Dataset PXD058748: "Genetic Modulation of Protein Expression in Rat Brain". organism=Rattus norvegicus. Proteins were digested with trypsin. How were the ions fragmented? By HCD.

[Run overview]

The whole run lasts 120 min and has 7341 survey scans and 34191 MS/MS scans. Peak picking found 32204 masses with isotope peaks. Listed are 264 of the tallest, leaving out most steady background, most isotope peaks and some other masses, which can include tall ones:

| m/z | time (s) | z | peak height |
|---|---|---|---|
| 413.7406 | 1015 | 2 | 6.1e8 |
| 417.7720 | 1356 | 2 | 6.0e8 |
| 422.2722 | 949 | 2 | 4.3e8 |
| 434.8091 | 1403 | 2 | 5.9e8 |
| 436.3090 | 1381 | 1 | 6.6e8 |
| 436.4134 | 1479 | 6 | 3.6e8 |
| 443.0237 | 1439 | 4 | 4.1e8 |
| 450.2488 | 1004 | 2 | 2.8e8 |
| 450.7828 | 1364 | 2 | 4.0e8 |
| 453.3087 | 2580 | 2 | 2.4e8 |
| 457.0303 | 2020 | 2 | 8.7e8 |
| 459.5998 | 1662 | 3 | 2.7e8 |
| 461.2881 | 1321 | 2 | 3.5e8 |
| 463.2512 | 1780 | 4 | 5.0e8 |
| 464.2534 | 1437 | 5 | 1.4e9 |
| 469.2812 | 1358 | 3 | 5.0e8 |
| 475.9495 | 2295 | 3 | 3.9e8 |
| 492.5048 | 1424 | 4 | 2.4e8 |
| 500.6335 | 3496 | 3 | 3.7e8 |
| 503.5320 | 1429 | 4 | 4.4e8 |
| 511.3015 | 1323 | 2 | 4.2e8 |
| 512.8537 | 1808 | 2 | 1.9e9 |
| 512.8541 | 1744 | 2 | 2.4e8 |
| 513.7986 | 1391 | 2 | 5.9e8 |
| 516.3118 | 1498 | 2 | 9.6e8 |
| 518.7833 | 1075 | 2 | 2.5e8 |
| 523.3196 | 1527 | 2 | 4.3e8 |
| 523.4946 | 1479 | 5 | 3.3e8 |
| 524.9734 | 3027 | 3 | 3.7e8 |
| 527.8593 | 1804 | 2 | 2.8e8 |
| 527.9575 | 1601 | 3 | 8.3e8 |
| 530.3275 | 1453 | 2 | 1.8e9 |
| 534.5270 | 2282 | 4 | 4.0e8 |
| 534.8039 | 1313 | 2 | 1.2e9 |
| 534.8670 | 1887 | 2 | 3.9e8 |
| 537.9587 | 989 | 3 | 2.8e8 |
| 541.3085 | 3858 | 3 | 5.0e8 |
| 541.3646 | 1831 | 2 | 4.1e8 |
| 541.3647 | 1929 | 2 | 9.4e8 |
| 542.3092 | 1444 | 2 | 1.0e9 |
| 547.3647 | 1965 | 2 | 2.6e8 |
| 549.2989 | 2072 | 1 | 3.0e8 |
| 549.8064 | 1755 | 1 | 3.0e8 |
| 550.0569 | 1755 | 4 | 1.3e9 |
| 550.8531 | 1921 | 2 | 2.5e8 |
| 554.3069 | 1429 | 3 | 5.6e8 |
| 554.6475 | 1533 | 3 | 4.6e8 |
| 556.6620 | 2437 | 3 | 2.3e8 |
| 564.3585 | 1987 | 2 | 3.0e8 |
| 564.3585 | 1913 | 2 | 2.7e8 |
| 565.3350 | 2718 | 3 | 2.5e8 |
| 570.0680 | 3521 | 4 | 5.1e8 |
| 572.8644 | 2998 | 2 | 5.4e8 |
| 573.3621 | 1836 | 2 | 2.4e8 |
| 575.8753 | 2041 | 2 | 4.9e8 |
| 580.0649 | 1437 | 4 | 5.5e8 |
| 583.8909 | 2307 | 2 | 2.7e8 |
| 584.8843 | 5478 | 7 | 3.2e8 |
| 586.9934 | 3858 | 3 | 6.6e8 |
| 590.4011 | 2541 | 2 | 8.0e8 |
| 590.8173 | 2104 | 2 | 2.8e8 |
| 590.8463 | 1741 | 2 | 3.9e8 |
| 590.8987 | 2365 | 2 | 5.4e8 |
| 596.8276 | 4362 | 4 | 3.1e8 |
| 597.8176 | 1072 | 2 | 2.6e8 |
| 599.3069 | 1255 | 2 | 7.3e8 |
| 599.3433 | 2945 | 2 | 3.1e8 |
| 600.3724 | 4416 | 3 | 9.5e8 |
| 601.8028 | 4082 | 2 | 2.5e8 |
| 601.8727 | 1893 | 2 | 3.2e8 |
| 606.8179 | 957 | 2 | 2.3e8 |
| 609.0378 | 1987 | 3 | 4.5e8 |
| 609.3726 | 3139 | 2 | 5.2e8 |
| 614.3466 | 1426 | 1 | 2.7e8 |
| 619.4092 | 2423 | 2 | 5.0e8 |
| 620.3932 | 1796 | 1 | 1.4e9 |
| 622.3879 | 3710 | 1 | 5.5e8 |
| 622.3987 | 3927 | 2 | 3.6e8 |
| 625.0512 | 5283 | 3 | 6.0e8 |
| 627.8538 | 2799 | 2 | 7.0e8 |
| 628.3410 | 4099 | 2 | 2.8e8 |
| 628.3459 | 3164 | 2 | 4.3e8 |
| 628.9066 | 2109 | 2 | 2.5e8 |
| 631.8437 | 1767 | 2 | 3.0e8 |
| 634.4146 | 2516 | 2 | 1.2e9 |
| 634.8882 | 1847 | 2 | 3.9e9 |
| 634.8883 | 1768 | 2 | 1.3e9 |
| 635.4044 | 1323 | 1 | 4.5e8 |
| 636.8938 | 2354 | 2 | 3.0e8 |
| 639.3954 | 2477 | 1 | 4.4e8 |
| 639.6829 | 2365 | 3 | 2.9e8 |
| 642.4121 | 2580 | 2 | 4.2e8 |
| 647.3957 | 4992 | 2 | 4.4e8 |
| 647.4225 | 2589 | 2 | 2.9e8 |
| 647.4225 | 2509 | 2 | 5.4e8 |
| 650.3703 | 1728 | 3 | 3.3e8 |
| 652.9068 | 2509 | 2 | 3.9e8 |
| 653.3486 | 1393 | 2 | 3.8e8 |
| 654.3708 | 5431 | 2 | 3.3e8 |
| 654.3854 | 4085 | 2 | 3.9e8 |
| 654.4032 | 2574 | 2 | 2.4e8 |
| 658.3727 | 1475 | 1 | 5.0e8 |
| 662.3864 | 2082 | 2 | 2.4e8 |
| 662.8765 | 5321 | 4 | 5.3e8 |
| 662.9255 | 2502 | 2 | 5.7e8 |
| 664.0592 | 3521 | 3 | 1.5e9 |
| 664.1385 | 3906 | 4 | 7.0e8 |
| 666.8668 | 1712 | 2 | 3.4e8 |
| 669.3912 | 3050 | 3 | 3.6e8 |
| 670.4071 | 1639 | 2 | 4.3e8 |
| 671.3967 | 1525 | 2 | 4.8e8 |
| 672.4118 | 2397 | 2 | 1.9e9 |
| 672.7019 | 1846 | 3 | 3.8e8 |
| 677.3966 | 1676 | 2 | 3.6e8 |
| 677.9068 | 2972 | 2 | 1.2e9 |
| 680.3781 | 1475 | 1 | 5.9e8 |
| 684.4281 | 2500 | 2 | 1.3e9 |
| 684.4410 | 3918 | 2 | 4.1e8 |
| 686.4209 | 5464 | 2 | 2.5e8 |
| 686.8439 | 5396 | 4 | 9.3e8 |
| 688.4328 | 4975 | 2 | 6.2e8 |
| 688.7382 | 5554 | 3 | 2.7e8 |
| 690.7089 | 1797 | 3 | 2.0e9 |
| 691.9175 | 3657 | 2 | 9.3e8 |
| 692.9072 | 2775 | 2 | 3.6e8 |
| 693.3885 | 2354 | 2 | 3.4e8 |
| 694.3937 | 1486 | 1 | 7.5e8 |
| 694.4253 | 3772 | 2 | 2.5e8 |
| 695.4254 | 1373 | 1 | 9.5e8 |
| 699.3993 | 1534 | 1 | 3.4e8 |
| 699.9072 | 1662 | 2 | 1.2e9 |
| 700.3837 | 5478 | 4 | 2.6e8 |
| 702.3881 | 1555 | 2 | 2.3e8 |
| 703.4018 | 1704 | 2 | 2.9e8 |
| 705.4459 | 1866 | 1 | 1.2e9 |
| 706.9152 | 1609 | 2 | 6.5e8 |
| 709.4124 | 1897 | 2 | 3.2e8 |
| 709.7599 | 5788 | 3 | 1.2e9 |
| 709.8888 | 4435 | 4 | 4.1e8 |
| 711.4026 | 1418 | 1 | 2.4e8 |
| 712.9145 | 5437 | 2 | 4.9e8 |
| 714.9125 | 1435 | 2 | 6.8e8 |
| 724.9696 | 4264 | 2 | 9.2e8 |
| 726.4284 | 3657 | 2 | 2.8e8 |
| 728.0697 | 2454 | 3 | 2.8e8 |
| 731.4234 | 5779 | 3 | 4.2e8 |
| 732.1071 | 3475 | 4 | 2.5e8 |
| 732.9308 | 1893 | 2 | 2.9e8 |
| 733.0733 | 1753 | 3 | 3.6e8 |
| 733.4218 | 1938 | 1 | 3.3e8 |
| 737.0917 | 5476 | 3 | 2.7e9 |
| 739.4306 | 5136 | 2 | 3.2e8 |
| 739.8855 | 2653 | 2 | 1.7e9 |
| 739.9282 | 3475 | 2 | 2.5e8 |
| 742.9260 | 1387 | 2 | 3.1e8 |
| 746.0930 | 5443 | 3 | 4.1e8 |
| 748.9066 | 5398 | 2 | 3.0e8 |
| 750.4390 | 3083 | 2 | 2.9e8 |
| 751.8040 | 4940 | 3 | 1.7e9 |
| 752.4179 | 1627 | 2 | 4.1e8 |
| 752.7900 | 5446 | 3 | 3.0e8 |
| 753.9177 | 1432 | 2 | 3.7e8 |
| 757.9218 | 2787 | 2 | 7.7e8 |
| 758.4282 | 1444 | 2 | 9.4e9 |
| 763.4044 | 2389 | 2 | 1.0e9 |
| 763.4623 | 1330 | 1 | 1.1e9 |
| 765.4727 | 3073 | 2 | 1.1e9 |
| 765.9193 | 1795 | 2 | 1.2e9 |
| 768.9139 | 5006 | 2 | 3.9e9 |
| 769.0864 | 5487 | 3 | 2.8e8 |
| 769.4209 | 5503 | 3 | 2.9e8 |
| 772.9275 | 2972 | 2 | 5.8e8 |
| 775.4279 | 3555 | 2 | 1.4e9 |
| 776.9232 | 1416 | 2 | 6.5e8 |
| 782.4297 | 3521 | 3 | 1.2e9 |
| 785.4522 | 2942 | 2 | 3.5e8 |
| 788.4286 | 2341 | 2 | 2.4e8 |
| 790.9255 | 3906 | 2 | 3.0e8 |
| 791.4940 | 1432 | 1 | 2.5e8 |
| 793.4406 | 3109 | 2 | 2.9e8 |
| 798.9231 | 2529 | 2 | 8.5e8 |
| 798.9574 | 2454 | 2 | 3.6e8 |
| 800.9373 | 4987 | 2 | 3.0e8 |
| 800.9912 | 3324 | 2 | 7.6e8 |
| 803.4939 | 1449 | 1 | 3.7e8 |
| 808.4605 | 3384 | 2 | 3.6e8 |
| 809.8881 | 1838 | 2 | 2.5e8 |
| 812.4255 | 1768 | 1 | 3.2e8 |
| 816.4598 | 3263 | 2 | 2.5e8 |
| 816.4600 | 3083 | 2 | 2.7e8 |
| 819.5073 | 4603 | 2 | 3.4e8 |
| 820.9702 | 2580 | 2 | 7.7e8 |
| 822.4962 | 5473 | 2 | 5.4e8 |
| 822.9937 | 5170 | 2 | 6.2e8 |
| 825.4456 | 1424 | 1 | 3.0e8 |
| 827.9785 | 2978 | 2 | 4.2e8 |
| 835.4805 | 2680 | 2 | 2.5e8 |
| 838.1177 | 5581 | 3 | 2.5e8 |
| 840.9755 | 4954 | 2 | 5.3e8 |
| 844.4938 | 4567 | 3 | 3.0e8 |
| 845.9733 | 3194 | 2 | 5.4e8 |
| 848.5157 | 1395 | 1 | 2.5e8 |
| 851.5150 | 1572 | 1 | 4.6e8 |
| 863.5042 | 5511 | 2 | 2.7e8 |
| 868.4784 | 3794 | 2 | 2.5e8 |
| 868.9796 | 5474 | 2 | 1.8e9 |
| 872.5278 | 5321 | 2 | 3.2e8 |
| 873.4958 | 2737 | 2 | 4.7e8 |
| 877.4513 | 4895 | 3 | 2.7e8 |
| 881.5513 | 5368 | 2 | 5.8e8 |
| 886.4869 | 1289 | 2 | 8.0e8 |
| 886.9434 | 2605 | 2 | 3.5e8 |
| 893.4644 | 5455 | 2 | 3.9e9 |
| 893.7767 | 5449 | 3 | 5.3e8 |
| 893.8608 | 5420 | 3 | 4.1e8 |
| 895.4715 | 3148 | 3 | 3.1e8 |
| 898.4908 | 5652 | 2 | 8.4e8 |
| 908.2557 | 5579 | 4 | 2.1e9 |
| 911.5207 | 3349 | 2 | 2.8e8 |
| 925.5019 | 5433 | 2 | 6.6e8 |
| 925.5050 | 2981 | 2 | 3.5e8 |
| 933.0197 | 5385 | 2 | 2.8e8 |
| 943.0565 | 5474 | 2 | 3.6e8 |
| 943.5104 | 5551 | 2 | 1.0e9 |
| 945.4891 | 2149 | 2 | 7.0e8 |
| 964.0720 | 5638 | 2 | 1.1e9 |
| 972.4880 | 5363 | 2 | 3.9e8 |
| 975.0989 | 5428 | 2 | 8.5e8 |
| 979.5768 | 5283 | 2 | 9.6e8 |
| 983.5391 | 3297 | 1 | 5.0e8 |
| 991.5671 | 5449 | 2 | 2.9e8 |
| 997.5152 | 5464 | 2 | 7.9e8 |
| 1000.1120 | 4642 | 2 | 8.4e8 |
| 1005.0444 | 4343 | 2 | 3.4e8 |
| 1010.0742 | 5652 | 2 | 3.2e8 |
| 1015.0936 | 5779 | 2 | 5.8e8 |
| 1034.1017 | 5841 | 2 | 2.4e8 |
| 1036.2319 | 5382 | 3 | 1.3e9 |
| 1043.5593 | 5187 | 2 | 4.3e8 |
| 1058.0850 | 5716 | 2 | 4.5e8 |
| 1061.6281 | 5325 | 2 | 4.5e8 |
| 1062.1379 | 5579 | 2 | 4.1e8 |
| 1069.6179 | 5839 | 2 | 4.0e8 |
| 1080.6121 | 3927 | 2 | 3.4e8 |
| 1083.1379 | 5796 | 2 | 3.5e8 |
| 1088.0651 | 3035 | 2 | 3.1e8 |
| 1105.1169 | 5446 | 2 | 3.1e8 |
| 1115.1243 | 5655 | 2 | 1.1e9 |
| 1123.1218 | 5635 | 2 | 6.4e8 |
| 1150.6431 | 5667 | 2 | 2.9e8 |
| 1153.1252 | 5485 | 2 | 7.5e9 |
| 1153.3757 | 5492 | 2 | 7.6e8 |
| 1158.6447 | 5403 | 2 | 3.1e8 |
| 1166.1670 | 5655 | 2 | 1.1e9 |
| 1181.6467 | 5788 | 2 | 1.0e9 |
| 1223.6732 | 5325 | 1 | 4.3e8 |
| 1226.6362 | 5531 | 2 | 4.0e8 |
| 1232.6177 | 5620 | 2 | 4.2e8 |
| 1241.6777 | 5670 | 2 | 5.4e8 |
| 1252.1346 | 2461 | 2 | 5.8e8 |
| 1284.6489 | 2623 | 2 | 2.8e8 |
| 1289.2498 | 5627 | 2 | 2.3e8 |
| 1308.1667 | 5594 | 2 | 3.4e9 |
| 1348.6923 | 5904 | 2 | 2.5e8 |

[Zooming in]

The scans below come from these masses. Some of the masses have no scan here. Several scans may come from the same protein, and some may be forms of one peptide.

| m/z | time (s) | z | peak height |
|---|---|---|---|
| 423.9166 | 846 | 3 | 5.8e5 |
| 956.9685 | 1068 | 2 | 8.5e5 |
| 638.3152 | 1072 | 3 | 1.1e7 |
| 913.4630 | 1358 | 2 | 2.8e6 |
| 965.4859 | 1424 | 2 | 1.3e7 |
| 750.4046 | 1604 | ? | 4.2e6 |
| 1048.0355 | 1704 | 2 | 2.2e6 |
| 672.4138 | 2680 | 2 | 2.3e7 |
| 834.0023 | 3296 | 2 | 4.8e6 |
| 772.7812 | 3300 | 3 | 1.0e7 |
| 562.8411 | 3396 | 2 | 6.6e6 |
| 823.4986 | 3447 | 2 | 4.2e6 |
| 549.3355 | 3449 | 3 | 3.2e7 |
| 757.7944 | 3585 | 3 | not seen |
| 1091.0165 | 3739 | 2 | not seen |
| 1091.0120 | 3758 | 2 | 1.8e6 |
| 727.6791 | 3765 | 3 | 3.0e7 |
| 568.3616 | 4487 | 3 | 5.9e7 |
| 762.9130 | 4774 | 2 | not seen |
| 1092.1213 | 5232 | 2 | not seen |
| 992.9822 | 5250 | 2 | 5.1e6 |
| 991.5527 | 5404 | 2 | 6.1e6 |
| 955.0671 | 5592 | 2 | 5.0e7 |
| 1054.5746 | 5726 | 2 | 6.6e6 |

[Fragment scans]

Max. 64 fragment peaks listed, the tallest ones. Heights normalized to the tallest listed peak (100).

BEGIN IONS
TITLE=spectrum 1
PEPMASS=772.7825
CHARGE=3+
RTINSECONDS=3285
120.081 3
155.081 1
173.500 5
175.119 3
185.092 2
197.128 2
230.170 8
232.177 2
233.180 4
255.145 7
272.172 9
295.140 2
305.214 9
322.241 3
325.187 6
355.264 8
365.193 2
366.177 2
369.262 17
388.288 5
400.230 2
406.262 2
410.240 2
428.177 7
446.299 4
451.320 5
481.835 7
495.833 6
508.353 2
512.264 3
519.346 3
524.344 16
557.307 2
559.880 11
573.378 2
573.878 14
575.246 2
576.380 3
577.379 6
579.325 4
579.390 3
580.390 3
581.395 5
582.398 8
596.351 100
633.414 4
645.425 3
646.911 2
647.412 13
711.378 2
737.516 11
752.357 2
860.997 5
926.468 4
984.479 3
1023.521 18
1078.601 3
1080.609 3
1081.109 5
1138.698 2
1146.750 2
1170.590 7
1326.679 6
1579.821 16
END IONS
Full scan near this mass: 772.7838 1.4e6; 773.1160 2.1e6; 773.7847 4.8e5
Proposed sequence: [TMTpro]-K[TMTpro]PGVGVFPSQDPVQPR - very strong, 99%
From: Isoform 2 of Synergin gamma (Synrg, Q9JKC9-2)
What each peak is: 175.119 is y1; 272.172 is y2; 400.230 is y3; 596.351 is y5; 711.378 is y6; 926.468 is y8; 1023.521 is y9; 512.264 is y9++; 1170.590 is y10; 1326.679 is y12; 1579.821 is y15; 737.516 is b1; 369.262 is b1++; 446.299 is b3++; 495.833 is b4++; 524.344 is b5++; 1146.750 is b6; 573.878 is b6++; 647.412 is b7++; 860.997 is b11++; 255.145 is y2-NH3; 579.325 is y5-NH3; 155.081 is int(PG); 185.092 is int(PS); 197.128 is int(PV); 325.187 is int(PVQ); 410.240 is int(PGVGV); 428.177 is int(PSQD); 557.307 is int(PGVGVF); 120.081 is imm. F; 305.214 is cleaved tag

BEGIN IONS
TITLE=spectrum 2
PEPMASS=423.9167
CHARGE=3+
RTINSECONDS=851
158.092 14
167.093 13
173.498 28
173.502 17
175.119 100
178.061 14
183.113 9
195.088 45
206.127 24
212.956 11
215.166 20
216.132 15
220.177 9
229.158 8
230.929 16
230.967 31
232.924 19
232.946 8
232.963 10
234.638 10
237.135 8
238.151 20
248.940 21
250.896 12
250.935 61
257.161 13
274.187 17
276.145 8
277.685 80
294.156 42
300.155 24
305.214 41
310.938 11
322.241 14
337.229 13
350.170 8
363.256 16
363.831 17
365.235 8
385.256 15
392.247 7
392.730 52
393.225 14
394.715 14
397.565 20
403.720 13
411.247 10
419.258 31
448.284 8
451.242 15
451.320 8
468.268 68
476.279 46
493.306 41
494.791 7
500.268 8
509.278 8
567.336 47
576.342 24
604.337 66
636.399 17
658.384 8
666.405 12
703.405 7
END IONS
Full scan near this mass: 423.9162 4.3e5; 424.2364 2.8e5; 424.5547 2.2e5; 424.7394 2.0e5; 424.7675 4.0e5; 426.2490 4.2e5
Proposed sequence: [TMTpro]-NGQVVGHVR - very strong, 99%
From: Sarcosine dehydrogenase, mitochondrial (Sardh, Q64380)
What each peak is: 175.119 is y1; 274.187 is y2; 411.247 is y3; 206.127 is y3++; 468.268 is y4; 234.638 is y4++; 567.336 is y5; 666.405 is y6; 419.258 is b1; 476.279 is b2; 604.337 is b3; 703.405 is b4; 158.092 is y1-NH3; 257.161 is y2-NH3; 451.242 is y4-NH3; 448.284 is a2; 576.342 is a3; 294.156 is int(VGH); 393.225 is int(VVGH); 305.214 is cleaved tag

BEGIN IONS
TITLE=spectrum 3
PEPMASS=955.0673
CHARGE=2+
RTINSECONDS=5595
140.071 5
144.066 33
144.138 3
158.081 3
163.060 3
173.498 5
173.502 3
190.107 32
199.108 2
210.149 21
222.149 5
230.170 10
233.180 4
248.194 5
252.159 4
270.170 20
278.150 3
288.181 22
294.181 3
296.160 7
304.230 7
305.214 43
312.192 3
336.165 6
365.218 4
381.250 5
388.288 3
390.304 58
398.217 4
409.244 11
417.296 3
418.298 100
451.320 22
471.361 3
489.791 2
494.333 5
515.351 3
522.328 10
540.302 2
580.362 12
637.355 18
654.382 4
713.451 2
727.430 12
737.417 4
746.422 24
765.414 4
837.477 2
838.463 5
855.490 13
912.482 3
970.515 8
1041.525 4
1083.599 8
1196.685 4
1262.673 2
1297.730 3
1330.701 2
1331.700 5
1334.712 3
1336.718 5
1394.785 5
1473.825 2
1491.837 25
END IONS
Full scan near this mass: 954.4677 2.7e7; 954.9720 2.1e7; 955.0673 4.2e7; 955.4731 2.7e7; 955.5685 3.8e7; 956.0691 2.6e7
Proposed sequence: [TMTpro]-LPPTLLDQFEK[TMTpro] - very strong, 99%
From: Discs, large (Drosophila) homolog-associated protein 3, isoform CRA_b (Dlgap3, A6ISC6)
What each peak is: 451.320 is y1; 580.362 is y2; 727.430 is y3; 855.490 is y4; 970.515 is y5; 1083.599 is y6; 1196.685 is y7; 1297.730 is y8; 1394.785 is y9; 1491.837 is y10; 746.422 is y10++; 418.298 is b1; 515.351 is b2; 713.451 is b4; 837.477 is y4-H2O; 838.463 is y4-NH3; 1473.825 is y10-H2O; 737.417 is y10-H2O++; 390.304 is a1; 199.108 is int(PT); 278.150 is int(PPT-H2O); 294.181 is int(PTL-H2O); 296.160 is int(PPT); 312.192 is int(PTL); 409.244 is int(PPTL); 522.328 is int(PPTLL); 540.302 is int(PTLLD); 637.355 is int(PPTLLD); 305.214 is cleaved tag

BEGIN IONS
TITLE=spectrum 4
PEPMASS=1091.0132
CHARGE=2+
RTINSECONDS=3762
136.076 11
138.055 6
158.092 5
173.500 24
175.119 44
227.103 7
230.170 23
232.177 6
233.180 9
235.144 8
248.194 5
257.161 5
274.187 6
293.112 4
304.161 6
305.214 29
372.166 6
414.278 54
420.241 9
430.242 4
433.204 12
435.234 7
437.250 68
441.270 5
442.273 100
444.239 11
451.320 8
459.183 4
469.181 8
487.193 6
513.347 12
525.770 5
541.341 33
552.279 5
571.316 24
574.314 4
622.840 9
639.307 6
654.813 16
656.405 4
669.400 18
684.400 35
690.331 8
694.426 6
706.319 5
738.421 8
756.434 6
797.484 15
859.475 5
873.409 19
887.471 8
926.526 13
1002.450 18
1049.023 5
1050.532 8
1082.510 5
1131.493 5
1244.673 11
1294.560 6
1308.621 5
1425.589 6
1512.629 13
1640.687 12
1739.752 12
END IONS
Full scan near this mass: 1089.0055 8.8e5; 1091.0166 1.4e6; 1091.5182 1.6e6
Proposed sequence: [TMTpro]-HVQSMYEEAYSDYVR - very strong, 99%
From: Tetraspanin-2 (Tspan2, Q9JJW1)
What each peak is: 175.119 is y1; 274.187 is y2; 437.250 is y3; 552.279 is y4; 639.307 is y5; 873.409 is y7; 1002.450 is y8; 1131.493 is y9; 1294.560 is y10; 1425.589 is y11; 1512.629 is y12; 1640.687 is y13; 1739.752 is y14; 442.273 is b1; 541.341 is b2; 669.400 is b3; 756.434 is b4; 887.471 is b5; 1050.532 is b6; 1308.621 is b8; 654.813 is b8++; 690.331 is b9++; 158.092 is y1-NH3; 257.161 is y2-NH3; 738.421 is b4-H2O; 414.278 is a1; 513.347 is a2; 859.475 is a5; 1082.510 is precursor-NH3++; 293.112 is int(YE); 136.076 is imm. Y; 305.214 is cleaved tag

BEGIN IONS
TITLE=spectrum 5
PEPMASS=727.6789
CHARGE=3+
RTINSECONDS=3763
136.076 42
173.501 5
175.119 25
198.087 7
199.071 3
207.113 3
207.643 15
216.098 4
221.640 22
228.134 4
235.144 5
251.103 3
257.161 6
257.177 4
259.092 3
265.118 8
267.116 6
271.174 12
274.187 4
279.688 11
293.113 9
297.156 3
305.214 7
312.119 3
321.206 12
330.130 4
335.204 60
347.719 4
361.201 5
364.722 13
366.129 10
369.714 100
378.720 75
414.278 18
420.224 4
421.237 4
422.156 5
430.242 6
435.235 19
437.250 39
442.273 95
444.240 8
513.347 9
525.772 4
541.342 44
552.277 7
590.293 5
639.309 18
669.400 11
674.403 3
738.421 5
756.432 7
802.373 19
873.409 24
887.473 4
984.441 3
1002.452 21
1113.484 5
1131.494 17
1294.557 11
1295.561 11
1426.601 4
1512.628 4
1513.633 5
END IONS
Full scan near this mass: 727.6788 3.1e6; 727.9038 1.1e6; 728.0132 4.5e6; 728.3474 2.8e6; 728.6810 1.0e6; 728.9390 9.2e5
Same neutral mass as scan 4, in a different charge state and at about the same time. Recurring here: scan 4's y3, y4, y5, y7, y8, y9, y10 and y12.
Proposed sequence: [TMTpro]-HVQSMYEEAYSDYVR - very strong, 99%
From: Tetraspanin-2 (Tspan2, Q9JJW1)
What each peak is: 175.119 is y1; 274.187 is y2; 437.250 is y3; 552.277 is y4; 639.309 is y5; 802.373 is y6; 873.409 is y7; 1002.452 is y8; 1131.494 is y9; 1294.557 is y10; 1512.628 is y12; 442.273 is b1; 221.640 is b1++; 541.342 is b2; 271.174 is b2++; 669.400 is b3; 335.204 is b3++; 756.432 is b4; 378.720 is b4++; 887.473 is b5; 444.240 is b5++; 525.772 is b6++; 590.293 is b7++; 257.161 is y2-NH3; 420.224 is y3-NH3; 984.441 is y8-H2O; 1113.484 is y9-H2O; 738.421 is b4-H2O; 369.714 is b4-H2O++; 435.235 is b5-H2O++; 414.278 is a1; 513.347 is a2; 198.087 is int(QS-H2O); 216.098 is int(QS); 228.134 is int(VQ); 251.103 is int(YS); 259.092 is int(EE); 265.118 is int(YE-CO); 293.113 is int(YE); 312.119 is int(EEA-H2O); 330.130 is int(EEA); 366.129 is int(YSD); 422.156 is int(YEE); 136.076 is imm. Y; 305.214 is cleaved tag; 1295.561 is y10 isotope; 1513.633 is y12 isotope

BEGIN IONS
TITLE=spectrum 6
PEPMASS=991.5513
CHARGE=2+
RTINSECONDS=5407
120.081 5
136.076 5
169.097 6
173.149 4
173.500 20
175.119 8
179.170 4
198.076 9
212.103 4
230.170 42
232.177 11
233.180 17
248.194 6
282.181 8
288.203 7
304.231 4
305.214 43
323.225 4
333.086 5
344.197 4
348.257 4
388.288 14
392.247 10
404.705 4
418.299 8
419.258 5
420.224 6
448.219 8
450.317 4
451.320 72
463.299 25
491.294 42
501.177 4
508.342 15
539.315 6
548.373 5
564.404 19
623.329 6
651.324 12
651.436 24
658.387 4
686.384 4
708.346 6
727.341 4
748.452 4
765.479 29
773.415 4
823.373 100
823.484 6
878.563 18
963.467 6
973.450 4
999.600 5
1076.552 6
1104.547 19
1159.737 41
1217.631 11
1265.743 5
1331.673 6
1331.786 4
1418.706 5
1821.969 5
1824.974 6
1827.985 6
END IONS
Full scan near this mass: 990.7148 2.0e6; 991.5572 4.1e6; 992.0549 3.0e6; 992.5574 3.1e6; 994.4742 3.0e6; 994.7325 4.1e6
Proposed sequence: [TMTpro]-WC[Carbamidomethyl]GDPALLNSLK[TMTpro] - very strong, 99%
From: E3 ubiquitin-protein ligase (Ubr1, D5MTG9)
What each peak is: 451.320 is y1; 564.404 is y2; 651.436 is y3; 765.479 is y4; 878.563 is y5; 1159.737 is y8; 1331.786 is y10; 491.294 is b1; 651.324 is b2; 708.346 is b3; 823.373 is b4; 1104.547 is b7; 1217.631 is b8; 1331.673 is b9; 1418.706 is b10; 748.452 is y4-NH3; 973.450 is b6-H2O; 463.299 is a1; 623.329 is a2; 1076.552 is a7; 169.097 is int(PA); 282.181 is int(PAL); 333.086 is int(C[Carbamidomethyl]GD); 305.214 is cleaved tag

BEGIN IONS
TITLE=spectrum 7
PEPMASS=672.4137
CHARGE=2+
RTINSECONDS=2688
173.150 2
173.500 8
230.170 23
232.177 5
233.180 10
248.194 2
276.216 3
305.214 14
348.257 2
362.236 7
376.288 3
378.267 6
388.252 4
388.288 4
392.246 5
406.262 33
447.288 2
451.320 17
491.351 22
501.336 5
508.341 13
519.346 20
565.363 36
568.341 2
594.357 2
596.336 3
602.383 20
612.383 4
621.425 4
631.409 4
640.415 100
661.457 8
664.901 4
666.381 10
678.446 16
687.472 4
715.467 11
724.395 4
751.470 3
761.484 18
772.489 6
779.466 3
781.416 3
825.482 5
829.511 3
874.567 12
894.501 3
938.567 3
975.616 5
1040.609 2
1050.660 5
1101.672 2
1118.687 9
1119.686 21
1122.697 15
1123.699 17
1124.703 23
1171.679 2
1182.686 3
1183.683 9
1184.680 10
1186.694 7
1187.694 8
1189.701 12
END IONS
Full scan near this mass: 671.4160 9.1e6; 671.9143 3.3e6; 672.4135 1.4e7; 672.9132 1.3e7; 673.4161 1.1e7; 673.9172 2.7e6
Proposed sequence: [TMTpro]-TIM[Oxidation]IGGK[TMTpro] - strong, 90%; or [TMTpro]-TLM[Oxidation]LGGK[TMTpro] - very weak, 10%
The I/L forms fit the peaks equally well.
From: Glycogen phosphorylase, muscle form (Pygm, P09812)
What each peak is (first sequence): 451.320 is y1; 508.341 is y2; 565.363 is y3; 678.446 is y4; 825.482 is y5; 938.567 is y6; 406.262 is b1; 519.346 is b2; 666.381 is b3; 779.466 is b4; 761.484 is y5-CH4SO; 874.567 is y6-CH4SO; 501.336 is b2-H2O; 602.383 is b3-CH4SO; 715.467 is b4-CH4SO; 772.489 is b5-CH4SO; 829.511 is b6-CH4SO; 378.267 is a1; 491.351 is a2; 751.470 is a4; 640.415 is precursor-CH4SO++; 305.214 is cleaved tag

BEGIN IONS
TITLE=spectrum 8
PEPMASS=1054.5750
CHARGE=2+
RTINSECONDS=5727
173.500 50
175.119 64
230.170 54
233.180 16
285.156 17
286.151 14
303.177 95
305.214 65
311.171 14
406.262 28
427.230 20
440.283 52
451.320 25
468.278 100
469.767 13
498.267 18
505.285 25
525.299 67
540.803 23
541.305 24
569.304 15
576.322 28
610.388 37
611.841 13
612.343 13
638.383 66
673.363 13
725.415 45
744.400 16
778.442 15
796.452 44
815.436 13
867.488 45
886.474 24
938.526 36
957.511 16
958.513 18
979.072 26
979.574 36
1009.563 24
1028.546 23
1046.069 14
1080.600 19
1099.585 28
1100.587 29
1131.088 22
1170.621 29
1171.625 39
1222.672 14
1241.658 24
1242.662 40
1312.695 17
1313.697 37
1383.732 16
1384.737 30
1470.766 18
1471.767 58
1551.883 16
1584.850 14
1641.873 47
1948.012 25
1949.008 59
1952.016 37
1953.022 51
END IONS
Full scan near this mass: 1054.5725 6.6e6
Proposed sequence: [TMTpro]-YGLSAAAAAAAAAAAAVEQR - very strong, 99%
From: Probable E3 ubiquitin-protein ligase IRF2BPL (Irf2bpl, Q5EIC4)
What each peak is: 175.119 is y1; 303.177 is y2; 673.363 is y6; 744.400 is y7; 815.436 is y8; 886.474 is y9; 957.511 is y10; 1028.546 is y11; 1099.585 is y12; 1170.621 is y13; 1241.658 is y14; 1312.695 is y15; 1383.732 is y16; 1470.766 is y17; 468.278 is b1; 525.299 is b2; 638.383 is b3; 725.415 is b4; 796.452 is b5; 867.488 is b6; 938.526 is b7; 1009.563 is b8; 1080.600 is b9; 1222.672 is b11; 286.151 is y2-NH3; 778.442 is b5-H2O; 440.283 is a1; 610.388 is a3; 1046.069 is precursor-NH3++; 285.156 is int(AAAA); 305.214 is cleaved tag; 958.513 is y10 isotope; 1100.587 is y12 isotope; 1171.625 is y13 isotope

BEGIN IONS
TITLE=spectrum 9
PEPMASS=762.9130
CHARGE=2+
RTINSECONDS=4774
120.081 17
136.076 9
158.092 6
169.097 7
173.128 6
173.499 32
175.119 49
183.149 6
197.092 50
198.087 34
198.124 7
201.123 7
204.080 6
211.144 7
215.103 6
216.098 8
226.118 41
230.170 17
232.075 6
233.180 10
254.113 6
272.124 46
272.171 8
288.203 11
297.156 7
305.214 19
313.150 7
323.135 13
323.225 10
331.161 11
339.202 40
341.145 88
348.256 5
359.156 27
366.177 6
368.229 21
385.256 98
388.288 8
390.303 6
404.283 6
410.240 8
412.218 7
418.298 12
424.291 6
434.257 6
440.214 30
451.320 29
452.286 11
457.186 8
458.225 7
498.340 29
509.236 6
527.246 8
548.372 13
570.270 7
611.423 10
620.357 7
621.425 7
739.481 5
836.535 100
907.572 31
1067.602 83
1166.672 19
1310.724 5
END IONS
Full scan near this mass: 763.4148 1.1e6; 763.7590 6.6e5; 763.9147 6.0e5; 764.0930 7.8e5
Proposed sequence: [Acetyl]-TAGSVC[Carbamidomethyl]APQIIPLR - very strong, 99%
From: Double zinc ribbon and ankyrin repeat-containing protein 1 (Dzank1, D4A039)
What each peak is: 175.119 is y1; 288.203 is y2; 385.256 is y3; 498.340 is y4; 611.423 is y5; 739.481 is y6; 836.535 is y7; 907.572 is y8; 1067.602 is y9; 1166.672 is y10; 1310.724 is y12; 215.103 is b2; 272.124 is b3; 359.156 is b4; 458.225 is b5; 158.092 is y1-NH3; 368.229 is y3-NH3; 197.092 is b2-H2O; 254.113 is b3-H2O; 341.145 is b4-H2O; 440.214 is b5-H2O; 331.161 is a4; 169.097 is int(AP); 183.149 is int(IP-CO); 198.087 is int(AGS-H2O); 198.124 is int(PQ-CO); 204.080 is int(C[Carbamidomethyl]A-CO); 211.144 is int(IP); 216.098 is int(AGS); 226.118 is int(PQ); 232.075 is int(C[Carbamidomethyl]A); 297.156 is int(APQ); 339.202 is int(PQI); 410.240 is int(APQI); 452.286 is int(PQII); 457.186 is int(C[Carbamidomethyl]APQ)

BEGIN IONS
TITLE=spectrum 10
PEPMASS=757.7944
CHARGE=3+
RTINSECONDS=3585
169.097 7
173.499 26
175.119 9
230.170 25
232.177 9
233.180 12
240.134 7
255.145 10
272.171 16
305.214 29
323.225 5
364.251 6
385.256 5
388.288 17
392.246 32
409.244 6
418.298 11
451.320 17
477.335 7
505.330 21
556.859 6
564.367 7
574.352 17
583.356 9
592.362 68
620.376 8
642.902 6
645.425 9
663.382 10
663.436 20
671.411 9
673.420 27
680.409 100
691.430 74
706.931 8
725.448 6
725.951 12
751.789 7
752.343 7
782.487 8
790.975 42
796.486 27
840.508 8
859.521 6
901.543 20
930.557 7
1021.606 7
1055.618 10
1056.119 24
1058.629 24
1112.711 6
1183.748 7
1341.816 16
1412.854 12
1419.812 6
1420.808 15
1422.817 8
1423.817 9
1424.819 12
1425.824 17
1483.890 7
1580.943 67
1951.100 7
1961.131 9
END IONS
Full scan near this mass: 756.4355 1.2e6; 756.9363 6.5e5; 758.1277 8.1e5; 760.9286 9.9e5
Proposed sequence: [TMTpro]-SLSVPAAGTAK[TMTpro]PPTLPR - very strong, 99%
From: Tuberin (Tsc2, P49816)
What each peak is: 175.119 is y1; 272.171 is y2; 385.256 is y3; 583.356 is y5; 680.409 is y6; 1112.711 is y7; 556.859 is y7++; 1183.748 is y8; 642.902 is y9++; 1341.816 is y10; 671.411 is y10++; 1412.854 is y11; 706.931 is y11++; 1483.890 is y12; 1580.943 is y13; 790.975 is y13++; 840.508 is y14++; 392.246 is b1; 505.330 is b2; 592.362 is b3; 691.430 is b4; 859.521 is b6; 930.557 is b7; 796.486 is b11++; 255.145 is y2-NH3; 663.382 is y6-NH3; 574.352 is b3-H2O; 673.420 is b4-H2O; 364.251 is a1; 477.335 is a2; 564.367 is a3; 663.436 is a4; 751.789 is precursor-H2O+++; 169.097 is int(PA); 240.134 is int(PAA); 409.244 is int(PPTL); 305.214 is cleaved tag

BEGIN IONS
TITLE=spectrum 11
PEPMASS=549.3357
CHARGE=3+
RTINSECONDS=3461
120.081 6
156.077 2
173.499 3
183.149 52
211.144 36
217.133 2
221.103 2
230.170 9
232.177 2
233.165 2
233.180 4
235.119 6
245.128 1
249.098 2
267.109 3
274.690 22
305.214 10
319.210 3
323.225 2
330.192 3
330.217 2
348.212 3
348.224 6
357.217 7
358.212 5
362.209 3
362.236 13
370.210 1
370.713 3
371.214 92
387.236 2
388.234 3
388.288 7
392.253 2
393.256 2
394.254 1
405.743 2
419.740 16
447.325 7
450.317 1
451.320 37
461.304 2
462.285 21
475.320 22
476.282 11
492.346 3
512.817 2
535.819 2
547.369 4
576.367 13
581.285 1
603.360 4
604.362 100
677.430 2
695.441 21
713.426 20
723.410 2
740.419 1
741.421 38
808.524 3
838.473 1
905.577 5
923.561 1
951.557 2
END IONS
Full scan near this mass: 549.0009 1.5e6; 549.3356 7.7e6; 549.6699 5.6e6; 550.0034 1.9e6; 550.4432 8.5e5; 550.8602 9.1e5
Proposed sequence: [TMTpro]-GLEHPLFPK[TMTpro] - very strong, 99%
From: SLIT-ROBO Rho GTPase-activating protein 2 (Srgap2, D4A208)
What each peak is: 451.320 is y1; 274.690 is y2++; 695.441 is y3; 348.224 is y3++; 808.524 is y4; 905.577 is y5; 362.236 is b1; 475.320 is b2; 604.362 is b3; 741.421 is b4; 371.214 is b4++; 838.473 is b5; 419.740 is b5++; 951.557 is b6; 476.282 is b6++; 677.430 is y3-H2O; 723.410 is b4-H2O; 362.209 is b4-H2O++; 447.325 is a2; 576.367 is a3; 713.426 is a4; 923.561 is a6; 183.149 is int(PL-CO); 211.144 is int(PL); 217.133 is int(FP-CO); 235.119 is int(HP); 245.128 is int(FP); 249.098 is int(EH-H2O); 267.109 is int(EH); 358.212 is int(PLF); 120.081 is imm. F; 305.214 is cleaved tag

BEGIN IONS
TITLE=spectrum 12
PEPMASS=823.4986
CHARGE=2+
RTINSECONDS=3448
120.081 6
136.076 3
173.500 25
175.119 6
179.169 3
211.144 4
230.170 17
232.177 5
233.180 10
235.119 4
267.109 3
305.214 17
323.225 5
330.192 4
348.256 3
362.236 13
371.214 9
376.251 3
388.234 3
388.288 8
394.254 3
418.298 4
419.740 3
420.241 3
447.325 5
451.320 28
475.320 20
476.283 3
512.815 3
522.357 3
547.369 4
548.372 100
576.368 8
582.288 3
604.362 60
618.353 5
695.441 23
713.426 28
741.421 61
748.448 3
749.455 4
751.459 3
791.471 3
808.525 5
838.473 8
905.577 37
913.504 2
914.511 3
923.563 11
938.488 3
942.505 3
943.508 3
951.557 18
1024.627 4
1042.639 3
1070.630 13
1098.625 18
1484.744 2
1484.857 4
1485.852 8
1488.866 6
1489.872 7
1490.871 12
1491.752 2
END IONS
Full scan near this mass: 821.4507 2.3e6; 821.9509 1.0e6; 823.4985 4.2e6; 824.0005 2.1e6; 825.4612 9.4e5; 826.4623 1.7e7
The same neutral mass as scan 11, at another charge and at about the same time. The peaks in common include that scan's b5, b5++, b6, b6++, y1, y3, y4 and y5.
Proposed sequence: [TMTpro]-GLEHPLFPK[TMTpro] - very strong, 99%
From: SLIT-ROBO Rho GTPase-activating protein 2 (Srgap2, D4A208)
What each peak is: 451.320 is y1; 548.372 is y2; 695.441 is y3; 808.525 is y4; 905.577 is y5; 1042.639 is y6; 362.236 is b1; 475.320 is b2; 604.362 is b3; 741.421 is b4; 371.214 is b4++; 838.473 is b5; 419.740 is b5++; 951.557 is b6; 476.283 is b6++; 1098.625 is b7; 447.325 is a2; 576.368 is a3; 713.426 is a4; 923.563 is a6; 1070.630 is a7; 211.144 is int(PL); 235.119 is int(HP); 267.109 is int(EH); 120.081 is imm. F; 305.214 is cleaved tag

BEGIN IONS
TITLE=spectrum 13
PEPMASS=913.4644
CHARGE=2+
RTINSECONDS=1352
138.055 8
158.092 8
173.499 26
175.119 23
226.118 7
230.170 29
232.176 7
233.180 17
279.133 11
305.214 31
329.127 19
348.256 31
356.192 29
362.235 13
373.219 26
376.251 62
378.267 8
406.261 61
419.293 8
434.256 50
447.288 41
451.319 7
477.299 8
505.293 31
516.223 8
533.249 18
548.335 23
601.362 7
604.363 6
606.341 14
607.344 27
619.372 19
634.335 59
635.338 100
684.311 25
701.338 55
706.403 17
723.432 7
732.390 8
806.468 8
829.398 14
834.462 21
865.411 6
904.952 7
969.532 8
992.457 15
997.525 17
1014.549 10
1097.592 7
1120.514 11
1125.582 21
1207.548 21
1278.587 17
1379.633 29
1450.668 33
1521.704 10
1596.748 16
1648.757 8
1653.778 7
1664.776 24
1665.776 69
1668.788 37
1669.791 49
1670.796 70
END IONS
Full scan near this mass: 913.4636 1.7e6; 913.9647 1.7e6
Proposed sequence: [TMTpro]-AATASQYQPAC[Carbamidomethyl]PTR - very strong, 99%
From: Protein N-terminal glutamine amidohydrolase (Ntaq1, Q5BJV9)
What each peak is: 175.119 is y1; 373.219 is y3; 533.249 is y4; 701.338 is y6; 829.398 is y7; 992.457 is y8; 1120.514 is y9; 1207.548 is y10; 1278.587 is y11; 1379.633 is y12; 1450.668 is y13; 376.251 is b1; 447.288 is b2; 548.335 is b3; 619.372 is b4; 706.403 is b5; 834.462 is b6; 997.525 is b7; 1125.582 is b8; 158.092 is y1-NH3; 356.192 is y3-NH3; 516.223 is y4-NH3; 684.311 is y6-NH3; 601.362 is b4-H2O; 348.256 is a1; 419.293 is a2; 806.468 is a6; 969.532 is a7; 1097.592 is a8; 904.952 is precursor-NH3++; 226.118 is int(QP); 329.127 is int(PAC[Carbamidomethyl]); 305.214 is cleaved tag

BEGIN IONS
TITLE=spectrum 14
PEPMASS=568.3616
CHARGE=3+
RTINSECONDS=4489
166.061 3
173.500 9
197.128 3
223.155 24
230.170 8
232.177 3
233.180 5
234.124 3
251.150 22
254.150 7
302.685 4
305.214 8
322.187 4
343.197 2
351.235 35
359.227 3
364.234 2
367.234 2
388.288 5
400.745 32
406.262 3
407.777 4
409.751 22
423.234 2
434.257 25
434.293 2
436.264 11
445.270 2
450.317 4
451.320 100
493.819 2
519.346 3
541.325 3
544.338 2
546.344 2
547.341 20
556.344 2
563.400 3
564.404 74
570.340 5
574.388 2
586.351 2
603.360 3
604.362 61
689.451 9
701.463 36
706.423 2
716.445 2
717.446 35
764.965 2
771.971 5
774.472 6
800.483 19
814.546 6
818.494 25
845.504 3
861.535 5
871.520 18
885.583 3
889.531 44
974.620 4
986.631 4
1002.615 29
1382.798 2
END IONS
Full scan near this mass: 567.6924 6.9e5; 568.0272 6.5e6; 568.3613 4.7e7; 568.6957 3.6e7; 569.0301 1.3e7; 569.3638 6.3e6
Proposed sequence: [TMTpro]-ELGITALHIK[TMTpro] - very strong, 99%
From: Small ribosomal subunit protein uS11 (Rps14, P13471)
What each peak is: 451.320 is y1; 564.404 is y2; 701.463 is y3; 351.235 is y3++; 814.546 is y4; 407.777 is y4++; 885.583 is y5; 986.631 is y6; 493.819 is y6++; 434.257 is b1; 547.341 is b2; 604.362 is b3; 717.446 is b4; 818.494 is b5; 889.531 is b6; 1002.615 is b7; 570.340 is b8++; 434.293 is y1-NH3; 586.351 is b3-H2O; 800.483 is b5-H2O; 871.520 is b6-H2O; 406.262 is a1; 519.346 is a2; 689.451 is a4; 861.535 is a6; 974.620 is a7; 223.155 is int(LH-CO); 251.150 is int(LH); 322.187 is int(ALH); 343.197 is int(GITA); 364.234 is int(LHI); 423.234 is int(TALH); 305.214 is cleaved tag

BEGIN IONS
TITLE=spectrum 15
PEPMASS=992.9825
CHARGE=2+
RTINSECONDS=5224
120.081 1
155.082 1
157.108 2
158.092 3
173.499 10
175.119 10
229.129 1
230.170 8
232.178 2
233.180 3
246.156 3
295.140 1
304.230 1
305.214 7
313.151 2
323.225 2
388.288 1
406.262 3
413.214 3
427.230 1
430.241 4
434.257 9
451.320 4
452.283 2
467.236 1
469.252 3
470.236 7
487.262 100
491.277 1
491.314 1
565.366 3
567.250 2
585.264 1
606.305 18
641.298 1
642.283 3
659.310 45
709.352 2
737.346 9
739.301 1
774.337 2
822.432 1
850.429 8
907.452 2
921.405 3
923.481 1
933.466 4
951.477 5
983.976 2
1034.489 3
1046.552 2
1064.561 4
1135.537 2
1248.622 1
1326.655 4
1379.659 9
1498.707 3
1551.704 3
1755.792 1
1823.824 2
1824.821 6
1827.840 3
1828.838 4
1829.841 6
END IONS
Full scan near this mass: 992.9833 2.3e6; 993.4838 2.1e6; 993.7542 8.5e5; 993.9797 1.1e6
Proposed sequence: [TMTpro]-EGDMLTLFDGDGPSAR - very strong, 99%
From: Seizure 6-like protein 2 (Sez6l2, A6I9J3)
What each peak is: 175.119 is y1; 246.156 is y2; 430.241 is y4; 487.262 is y5; 659.310 is y7; 774.337 is y8; 921.405 is y9; 1034.489 is y10; 1135.537 is y11; 1248.622 is y12; 1379.659 is y13; 1551.704 is y15; 434.257 is b1; 491.277 is b2; 606.305 is b3; 737.346 is b4; 850.429 is b5; 951.477 is b6; 1064.561 is b7; 1326.655 is b9; 1498.707 is b11; 157.108 is y1-H2O; 158.092 is y1-NH3; 229.129 is y2-NH3; 413.214 is y4-NH3; 469.252 is y5-H2O; 470.236 is y5-NH3; 585.264 is y6-NH3; 641.298 is y7-H2O; 642.283 is y7-NH3; 933.466 is b6-H2O; 1046.552 is b7-H2O; 406.262 is a1; 709.352 is a4; 822.432 is a5; 923.481 is a6; 983.976 is precursor-H2O++; 155.082 is int(GP); 313.151 is int(GPSA); 120.081 is imm. F; 305.214 is cleaved tag

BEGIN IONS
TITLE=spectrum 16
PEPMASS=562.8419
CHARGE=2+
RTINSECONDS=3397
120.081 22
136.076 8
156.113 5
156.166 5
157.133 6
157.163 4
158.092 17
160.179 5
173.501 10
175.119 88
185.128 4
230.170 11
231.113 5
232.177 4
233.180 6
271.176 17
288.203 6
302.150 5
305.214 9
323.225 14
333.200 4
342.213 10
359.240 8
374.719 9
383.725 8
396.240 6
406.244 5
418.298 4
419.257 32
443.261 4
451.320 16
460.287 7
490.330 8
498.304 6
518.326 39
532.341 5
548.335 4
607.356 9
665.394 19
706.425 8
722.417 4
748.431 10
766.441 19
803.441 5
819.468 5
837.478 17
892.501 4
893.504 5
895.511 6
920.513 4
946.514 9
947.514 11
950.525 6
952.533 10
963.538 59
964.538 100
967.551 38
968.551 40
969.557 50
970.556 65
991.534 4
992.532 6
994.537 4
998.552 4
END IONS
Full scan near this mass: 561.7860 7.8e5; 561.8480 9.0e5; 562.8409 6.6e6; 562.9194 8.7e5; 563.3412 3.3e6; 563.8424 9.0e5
Proposed sequence: [TMTpro]-NVFTALR - very strong, 99%
From: Dedicator of cytokinesis 9 (Dock9, F1LSM8)
What each peak is: 175.119 is y1; 288.203 is y2; 359.240 is y3; 460.287 is y4; 607.356 is y5; 706.425 is y6; 419.257 is b1; 518.326 is b2; 665.394 is b3; 766.441 is b4; 837.478 is b5; 158.092 is y1-NH3; 271.176 is y2-NH3; 342.213 is y3-NH3; 443.261 is y4-NH3; 748.431 is b4-H2O; 819.468 is b5-H2O; 490.330 is a2; 120.081 is imm. F; 305.214 is cleaved tag

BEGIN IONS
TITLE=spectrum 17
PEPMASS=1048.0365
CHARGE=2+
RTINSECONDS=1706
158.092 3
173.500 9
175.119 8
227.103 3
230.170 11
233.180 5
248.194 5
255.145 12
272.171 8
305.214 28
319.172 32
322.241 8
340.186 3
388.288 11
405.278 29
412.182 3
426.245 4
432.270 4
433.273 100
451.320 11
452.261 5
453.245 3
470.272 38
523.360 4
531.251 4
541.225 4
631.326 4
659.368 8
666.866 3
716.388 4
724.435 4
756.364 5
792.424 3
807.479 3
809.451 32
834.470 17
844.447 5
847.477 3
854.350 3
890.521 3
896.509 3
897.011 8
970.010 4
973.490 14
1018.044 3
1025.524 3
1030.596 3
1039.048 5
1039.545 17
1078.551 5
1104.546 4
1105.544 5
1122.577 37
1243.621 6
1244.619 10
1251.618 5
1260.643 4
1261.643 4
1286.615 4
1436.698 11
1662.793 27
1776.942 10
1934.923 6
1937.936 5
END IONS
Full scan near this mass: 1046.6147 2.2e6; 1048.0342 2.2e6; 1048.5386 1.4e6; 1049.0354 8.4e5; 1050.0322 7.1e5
Proposed sequence: [TMTpro]-QPEGQEPSEPIEPTPR - very strong, 99%
From: Actin filament-associated protein 1-like 2 (Afap1l2, A0A8I5ZSJ9)
What each peak is: 175.119 is y1; 272.171 is y2; 470.272 is y4; 809.451 is y7; 1025.524 is y9; 1122.577 is y10; 1251.618 is y11; 1436.698 is y13; 1662.793 is y15; 433.273 is b1; 659.368 is b3; 716.388 is b4; 844.447 is b5; 973.490 is b6; 1286.615 is b9; 158.092 is y1-NH3; 255.145 is y2-NH3; 452.261 is y4-H2O; 453.245 is y4-NH3; 792.424 is y7-NH3; 1105.544 is y10-NH3; 405.278 is a1; 227.103 is int(PE); 340.186 is int(EPI); 412.182 is int(PEGQ); 541.225 is int(PEGQE); 305.214 is cleaved tag

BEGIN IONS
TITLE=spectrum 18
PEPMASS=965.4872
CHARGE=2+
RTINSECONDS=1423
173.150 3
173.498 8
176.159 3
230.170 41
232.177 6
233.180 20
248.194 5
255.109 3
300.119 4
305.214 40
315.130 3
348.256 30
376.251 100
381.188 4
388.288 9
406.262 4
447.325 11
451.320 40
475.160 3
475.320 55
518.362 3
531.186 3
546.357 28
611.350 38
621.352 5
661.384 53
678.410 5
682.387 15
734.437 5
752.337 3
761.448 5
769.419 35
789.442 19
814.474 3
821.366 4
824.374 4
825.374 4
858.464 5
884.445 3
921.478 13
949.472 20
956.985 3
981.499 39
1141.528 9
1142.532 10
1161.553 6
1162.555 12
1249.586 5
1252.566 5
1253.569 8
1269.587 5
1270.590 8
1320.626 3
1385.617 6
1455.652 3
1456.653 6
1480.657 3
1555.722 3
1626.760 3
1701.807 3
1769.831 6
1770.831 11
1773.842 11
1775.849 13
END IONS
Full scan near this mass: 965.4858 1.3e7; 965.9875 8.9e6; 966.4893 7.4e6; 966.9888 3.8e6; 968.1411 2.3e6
Proposed sequence: [TMTpro]-AVADQC[Carbamidomethyl]PDSAC[Carbamidomethyl]K[TMTpro] - very strong, 99%
From: Catenin alpha-2 (Ctnna2, A0ABK0LFY4)
What each peak is: 451.320 is y1; 611.350 is y2; 682.387 is y3; 769.419 is y4; 884.445 is y5; 981.499 is y6; 1141.528 is y7; 1269.587 is y8; 1455.652 is y10; 376.251 is b1; 475.320 is b2; 546.357 is b3; 661.384 is b4; 789.442 is b5; 949.472 is b6; 1161.553 is b8; 1252.566 is y8-NH3; 348.256 is a1; 447.325 is a2; 518.362 is a3; 761.448 is a5; 921.478 is a6; 300.119 is int(PDS); 315.130 is int(ADQ); 475.160 is int(ADQC[Carbamidomethyl]); 531.186 is int(PDSAC[Carbamidomethyl]); 305.214 is cleaved tag; 1142.532 is y7 isotope

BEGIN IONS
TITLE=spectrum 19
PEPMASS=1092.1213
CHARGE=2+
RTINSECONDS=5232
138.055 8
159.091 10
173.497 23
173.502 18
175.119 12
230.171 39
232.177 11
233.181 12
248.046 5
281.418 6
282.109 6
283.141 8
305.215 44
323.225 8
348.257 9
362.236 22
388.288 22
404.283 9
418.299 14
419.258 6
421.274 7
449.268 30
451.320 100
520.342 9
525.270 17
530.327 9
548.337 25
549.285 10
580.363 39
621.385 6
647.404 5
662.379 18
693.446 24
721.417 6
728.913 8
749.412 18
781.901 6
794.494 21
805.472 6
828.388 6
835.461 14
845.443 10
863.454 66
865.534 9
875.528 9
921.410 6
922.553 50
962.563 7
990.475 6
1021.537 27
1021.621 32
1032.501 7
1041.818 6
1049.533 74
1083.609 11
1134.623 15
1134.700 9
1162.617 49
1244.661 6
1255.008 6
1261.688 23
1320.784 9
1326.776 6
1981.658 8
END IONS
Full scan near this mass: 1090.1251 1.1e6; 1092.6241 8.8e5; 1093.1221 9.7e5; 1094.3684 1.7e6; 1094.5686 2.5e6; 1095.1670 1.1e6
Proposed sequence: [TMTpro]-GSVNSNWIVGATLEK[TMTpro] - very strong, 99%
From: Mitochondrial import receptor subunit TOM40 homolog (Tomm40, Q75Q40)
What each peak is: 451.320 is y1; 580.363 is y2; 693.446 is y3; 794.494 is y4; 865.534 is y5; 922.553 is y6; 1021.621 is y7; 1134.700 is y8; 1320.784 is y9; 362.236 is b1; 449.268 is b2; 548.337 is b3; 662.379 is b4; 749.412 is b5; 863.454 is b6; 1049.533 is b7; 1162.617 is b8; 1261.688 is b9; 530.327 is b3-H2O; 845.443 is b6-H2O; 1032.501 is b7-NH3; 1244.661 is b9-NH3; 421.274 is a2; 520.342 is a3; 721.417 is a5; 835.461 is a6; 1021.537 is a7; 1134.623 is a8; 1083.609 is precursor-NH3++; 159.091 is imm. W; 305.215 is cleaved tag

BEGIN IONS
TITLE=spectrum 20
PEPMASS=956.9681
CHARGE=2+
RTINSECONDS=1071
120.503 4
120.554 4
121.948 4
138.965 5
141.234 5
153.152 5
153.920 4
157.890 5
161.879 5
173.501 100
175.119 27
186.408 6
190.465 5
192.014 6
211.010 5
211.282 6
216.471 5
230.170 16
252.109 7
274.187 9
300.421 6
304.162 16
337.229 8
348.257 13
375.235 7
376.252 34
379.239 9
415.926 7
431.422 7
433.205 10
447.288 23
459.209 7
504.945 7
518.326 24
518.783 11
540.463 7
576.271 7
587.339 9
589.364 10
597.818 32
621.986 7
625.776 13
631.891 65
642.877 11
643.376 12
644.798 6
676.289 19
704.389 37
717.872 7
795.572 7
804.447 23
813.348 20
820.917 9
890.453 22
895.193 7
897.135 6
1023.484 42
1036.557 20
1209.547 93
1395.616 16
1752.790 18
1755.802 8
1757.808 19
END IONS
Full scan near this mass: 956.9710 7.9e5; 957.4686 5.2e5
Proposed sequence: [TMTpro]-AAAADGEPLHNEEER - very strong, 99%
From: DDRGK domain-containing protein 1 (Ddrgk1, D3ZAS9)
What each peak is: 175.119 is y1; 304.162 is y2; 433.205 is y3; 676.289 is y5; 813.348 is y6; 1023.484 is y8; 1209.547 is y10; 1395.616 is y12; 376.252 is b1; 447.288 is b2; 518.326 is b3; 589.364 is b4; 704.389 is b5; 890.453 is b7; 348.257 is a1; 252.109 is int(HN)

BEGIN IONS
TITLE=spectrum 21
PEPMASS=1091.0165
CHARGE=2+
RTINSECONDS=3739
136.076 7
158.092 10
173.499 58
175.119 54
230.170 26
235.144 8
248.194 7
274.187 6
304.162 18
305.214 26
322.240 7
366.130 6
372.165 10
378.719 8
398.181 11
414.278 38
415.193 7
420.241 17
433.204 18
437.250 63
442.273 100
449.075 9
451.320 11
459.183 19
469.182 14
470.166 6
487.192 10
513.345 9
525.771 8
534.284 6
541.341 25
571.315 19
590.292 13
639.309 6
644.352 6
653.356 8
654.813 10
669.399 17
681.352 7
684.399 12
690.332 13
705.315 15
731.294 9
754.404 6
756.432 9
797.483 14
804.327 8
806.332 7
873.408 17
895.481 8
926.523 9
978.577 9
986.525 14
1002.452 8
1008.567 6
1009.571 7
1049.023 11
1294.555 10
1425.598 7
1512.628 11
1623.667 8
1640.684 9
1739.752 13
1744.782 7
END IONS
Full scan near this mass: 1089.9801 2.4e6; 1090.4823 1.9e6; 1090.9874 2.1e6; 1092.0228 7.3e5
Same neutral mass as scan 5, at another charge and at about the same time. Recurring here: scan 5's y1, y2, y3, y5, y7, y8, y10 and y12.
Proposed sequence: [TMTpro]-HVQSMYEEAYSDYVR - very strong, 99%
From: Tetraspanin-2 (Tspan2, Q9JJW1)
What each peak is: 175.119 is y1; 274.187 is y2; 437.250 is y3; 639.309 is y5; 873.408 is y7; 1002.452 is y8; 1294.555 is y10; 1425.598 is y11; 1512.628 is y12; 1640.684 is y13; 1739.752 is y14; 442.273 is b1; 541.341 is b2; 669.399 is b3; 756.432 is b4; 590.292 is b7++; 654.813 is b8++; 690.332 is b9++; 1744.782 is b12; 158.092 is y1-NH3; 1623.667 is y13-NH3; 414.278 is a1; 513.345 is a2; 366.130 is int(YSD); 136.076 is imm. Y; 305.214 is cleaved tag

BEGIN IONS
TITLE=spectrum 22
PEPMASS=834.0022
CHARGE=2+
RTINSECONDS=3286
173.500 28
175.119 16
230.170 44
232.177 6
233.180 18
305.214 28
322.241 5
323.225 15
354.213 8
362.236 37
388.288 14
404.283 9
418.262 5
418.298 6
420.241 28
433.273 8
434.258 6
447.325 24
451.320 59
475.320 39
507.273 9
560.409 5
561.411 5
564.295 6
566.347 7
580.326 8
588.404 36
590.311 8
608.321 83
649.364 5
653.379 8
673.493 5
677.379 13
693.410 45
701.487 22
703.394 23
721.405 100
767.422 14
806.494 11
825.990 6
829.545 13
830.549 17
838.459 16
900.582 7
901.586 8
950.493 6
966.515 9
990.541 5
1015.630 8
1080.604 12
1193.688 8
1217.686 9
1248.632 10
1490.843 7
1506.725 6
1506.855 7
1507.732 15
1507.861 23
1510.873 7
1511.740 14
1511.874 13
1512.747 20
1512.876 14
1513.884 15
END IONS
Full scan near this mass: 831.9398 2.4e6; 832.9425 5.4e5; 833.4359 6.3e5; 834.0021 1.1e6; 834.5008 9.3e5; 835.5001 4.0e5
Proposed sequence: [TMTpro]-GILLQANSDK[TMTpro] - very strong, 99%
From: Kinesin-like protein KIF1A (Kif1a, F1M4A4)
What each peak is: 451.320 is y1; 566.347 is y2; 653.379 is y3; 767.422 is y4; 838.459 is y5; 966.515 is y6; 362.236 is b1; 475.320 is b2; 588.404 is b3; 701.487 is b4; 829.545 is b5; 900.582 is b6; 447.325 is a2; 560.409 is a3; 673.493 is a4; 305.214 is cleaved tag

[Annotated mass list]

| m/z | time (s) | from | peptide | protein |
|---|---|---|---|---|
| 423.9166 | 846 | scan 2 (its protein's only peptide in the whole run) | [TMTpro]-NGQVVGHVR | Sardh (rests on one peptide) |
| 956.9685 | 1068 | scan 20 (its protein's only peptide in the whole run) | [TMTpro]-AAAADGEPLHNEEER | Ddrgk1 (rests on one peptide) |
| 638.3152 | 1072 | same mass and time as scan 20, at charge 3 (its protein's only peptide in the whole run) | [TMTpro]-AAAADGEPLHNEEER | Ddrgk1 (rests on one peptide) |
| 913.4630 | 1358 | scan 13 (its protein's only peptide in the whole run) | [TMTpro]-AATASQYQPAC[Carbamidomethyl]PTR | Ntaq1 (rests on one peptide) |
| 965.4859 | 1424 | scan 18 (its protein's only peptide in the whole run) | [TMTpro]-AVADQC[Carbamidomethyl]PDSAC[Carbamidomethyl]K[TMTpro] | Ctnna2 (rests on one peptide) |
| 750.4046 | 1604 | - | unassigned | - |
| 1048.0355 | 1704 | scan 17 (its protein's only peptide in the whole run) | [TMTpro]-QPEGQEPSEPIEPTPR | Afap1l2 (rests on one peptide) |
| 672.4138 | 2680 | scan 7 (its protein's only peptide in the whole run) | [TMTpro]-TIM[Oxidation]IGGK[TMTpro] | Pygm (rests on one peptide) |
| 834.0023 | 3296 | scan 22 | [TMTpro]-GILLQANSDK[TMTpro] | Kif1a |
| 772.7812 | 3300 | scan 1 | [TMTpro]-K[TMTpro]PGVGVFPSQDPVQPR | Synrg |
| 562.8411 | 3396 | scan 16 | [TMTpro]-NVFTALR | Dock9 |
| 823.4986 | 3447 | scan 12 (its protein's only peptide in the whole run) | [TMTpro]-GLEHPLFPK[TMTpro] | Srgap2 (rests on one peptide) |
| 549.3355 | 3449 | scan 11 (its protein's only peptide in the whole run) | [TMTpro]-GLEHPLFPK[TMTpro] | Srgap2 (rests on one peptide) |
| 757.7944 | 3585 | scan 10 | [TMTpro]-SLSVPAAGTAK[TMTpro]PPTLPR | Tsc2 |
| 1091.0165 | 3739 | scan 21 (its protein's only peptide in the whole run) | [TMTpro]-HVQSMYEEAYSDYVR | Tspan2 (rests on one peptide) |
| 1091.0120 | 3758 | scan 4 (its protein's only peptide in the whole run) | [TMTpro]-HVQSMYEEAYSDYVR | Tspan2 (rests on one peptide) |
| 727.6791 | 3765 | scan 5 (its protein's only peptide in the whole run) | [TMTpro]-HVQSMYEEAYSDYVR | Tspan2 (rests on one peptide) |
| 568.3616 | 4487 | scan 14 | [TMTpro]-ELGITALHIK[TMTpro] | Rps14 |
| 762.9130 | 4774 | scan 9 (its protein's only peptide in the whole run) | [Acetyl]-TAGSVC[Carbamidomethyl]APQIIPLR | Dzank1 (rests on one peptide) |
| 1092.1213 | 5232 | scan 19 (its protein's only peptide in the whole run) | [TMTpro]-GSVNSNWIVGATLEK[TMTpro] | Tomm40 (rests on one peptide) |
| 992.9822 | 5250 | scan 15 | [TMTpro]-EGDMLTLFDGDGPSAR | Sez6l2 |
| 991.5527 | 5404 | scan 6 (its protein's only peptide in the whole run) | [TMTpro]-WC[Carbamidomethyl]GDPALLNSLK[TMTpro] | Ubr1 (rests on one peptide) |
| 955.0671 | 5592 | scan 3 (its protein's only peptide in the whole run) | [TMTpro]-LPPTLLDQFEK[TMTpro] | Dlgap3 (rests on one peptide) |
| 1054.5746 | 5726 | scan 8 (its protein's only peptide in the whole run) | [TMTpro]-YGLSAAAAAAAAAAAAVEQR | Irf2bpl (rests on one peptide) |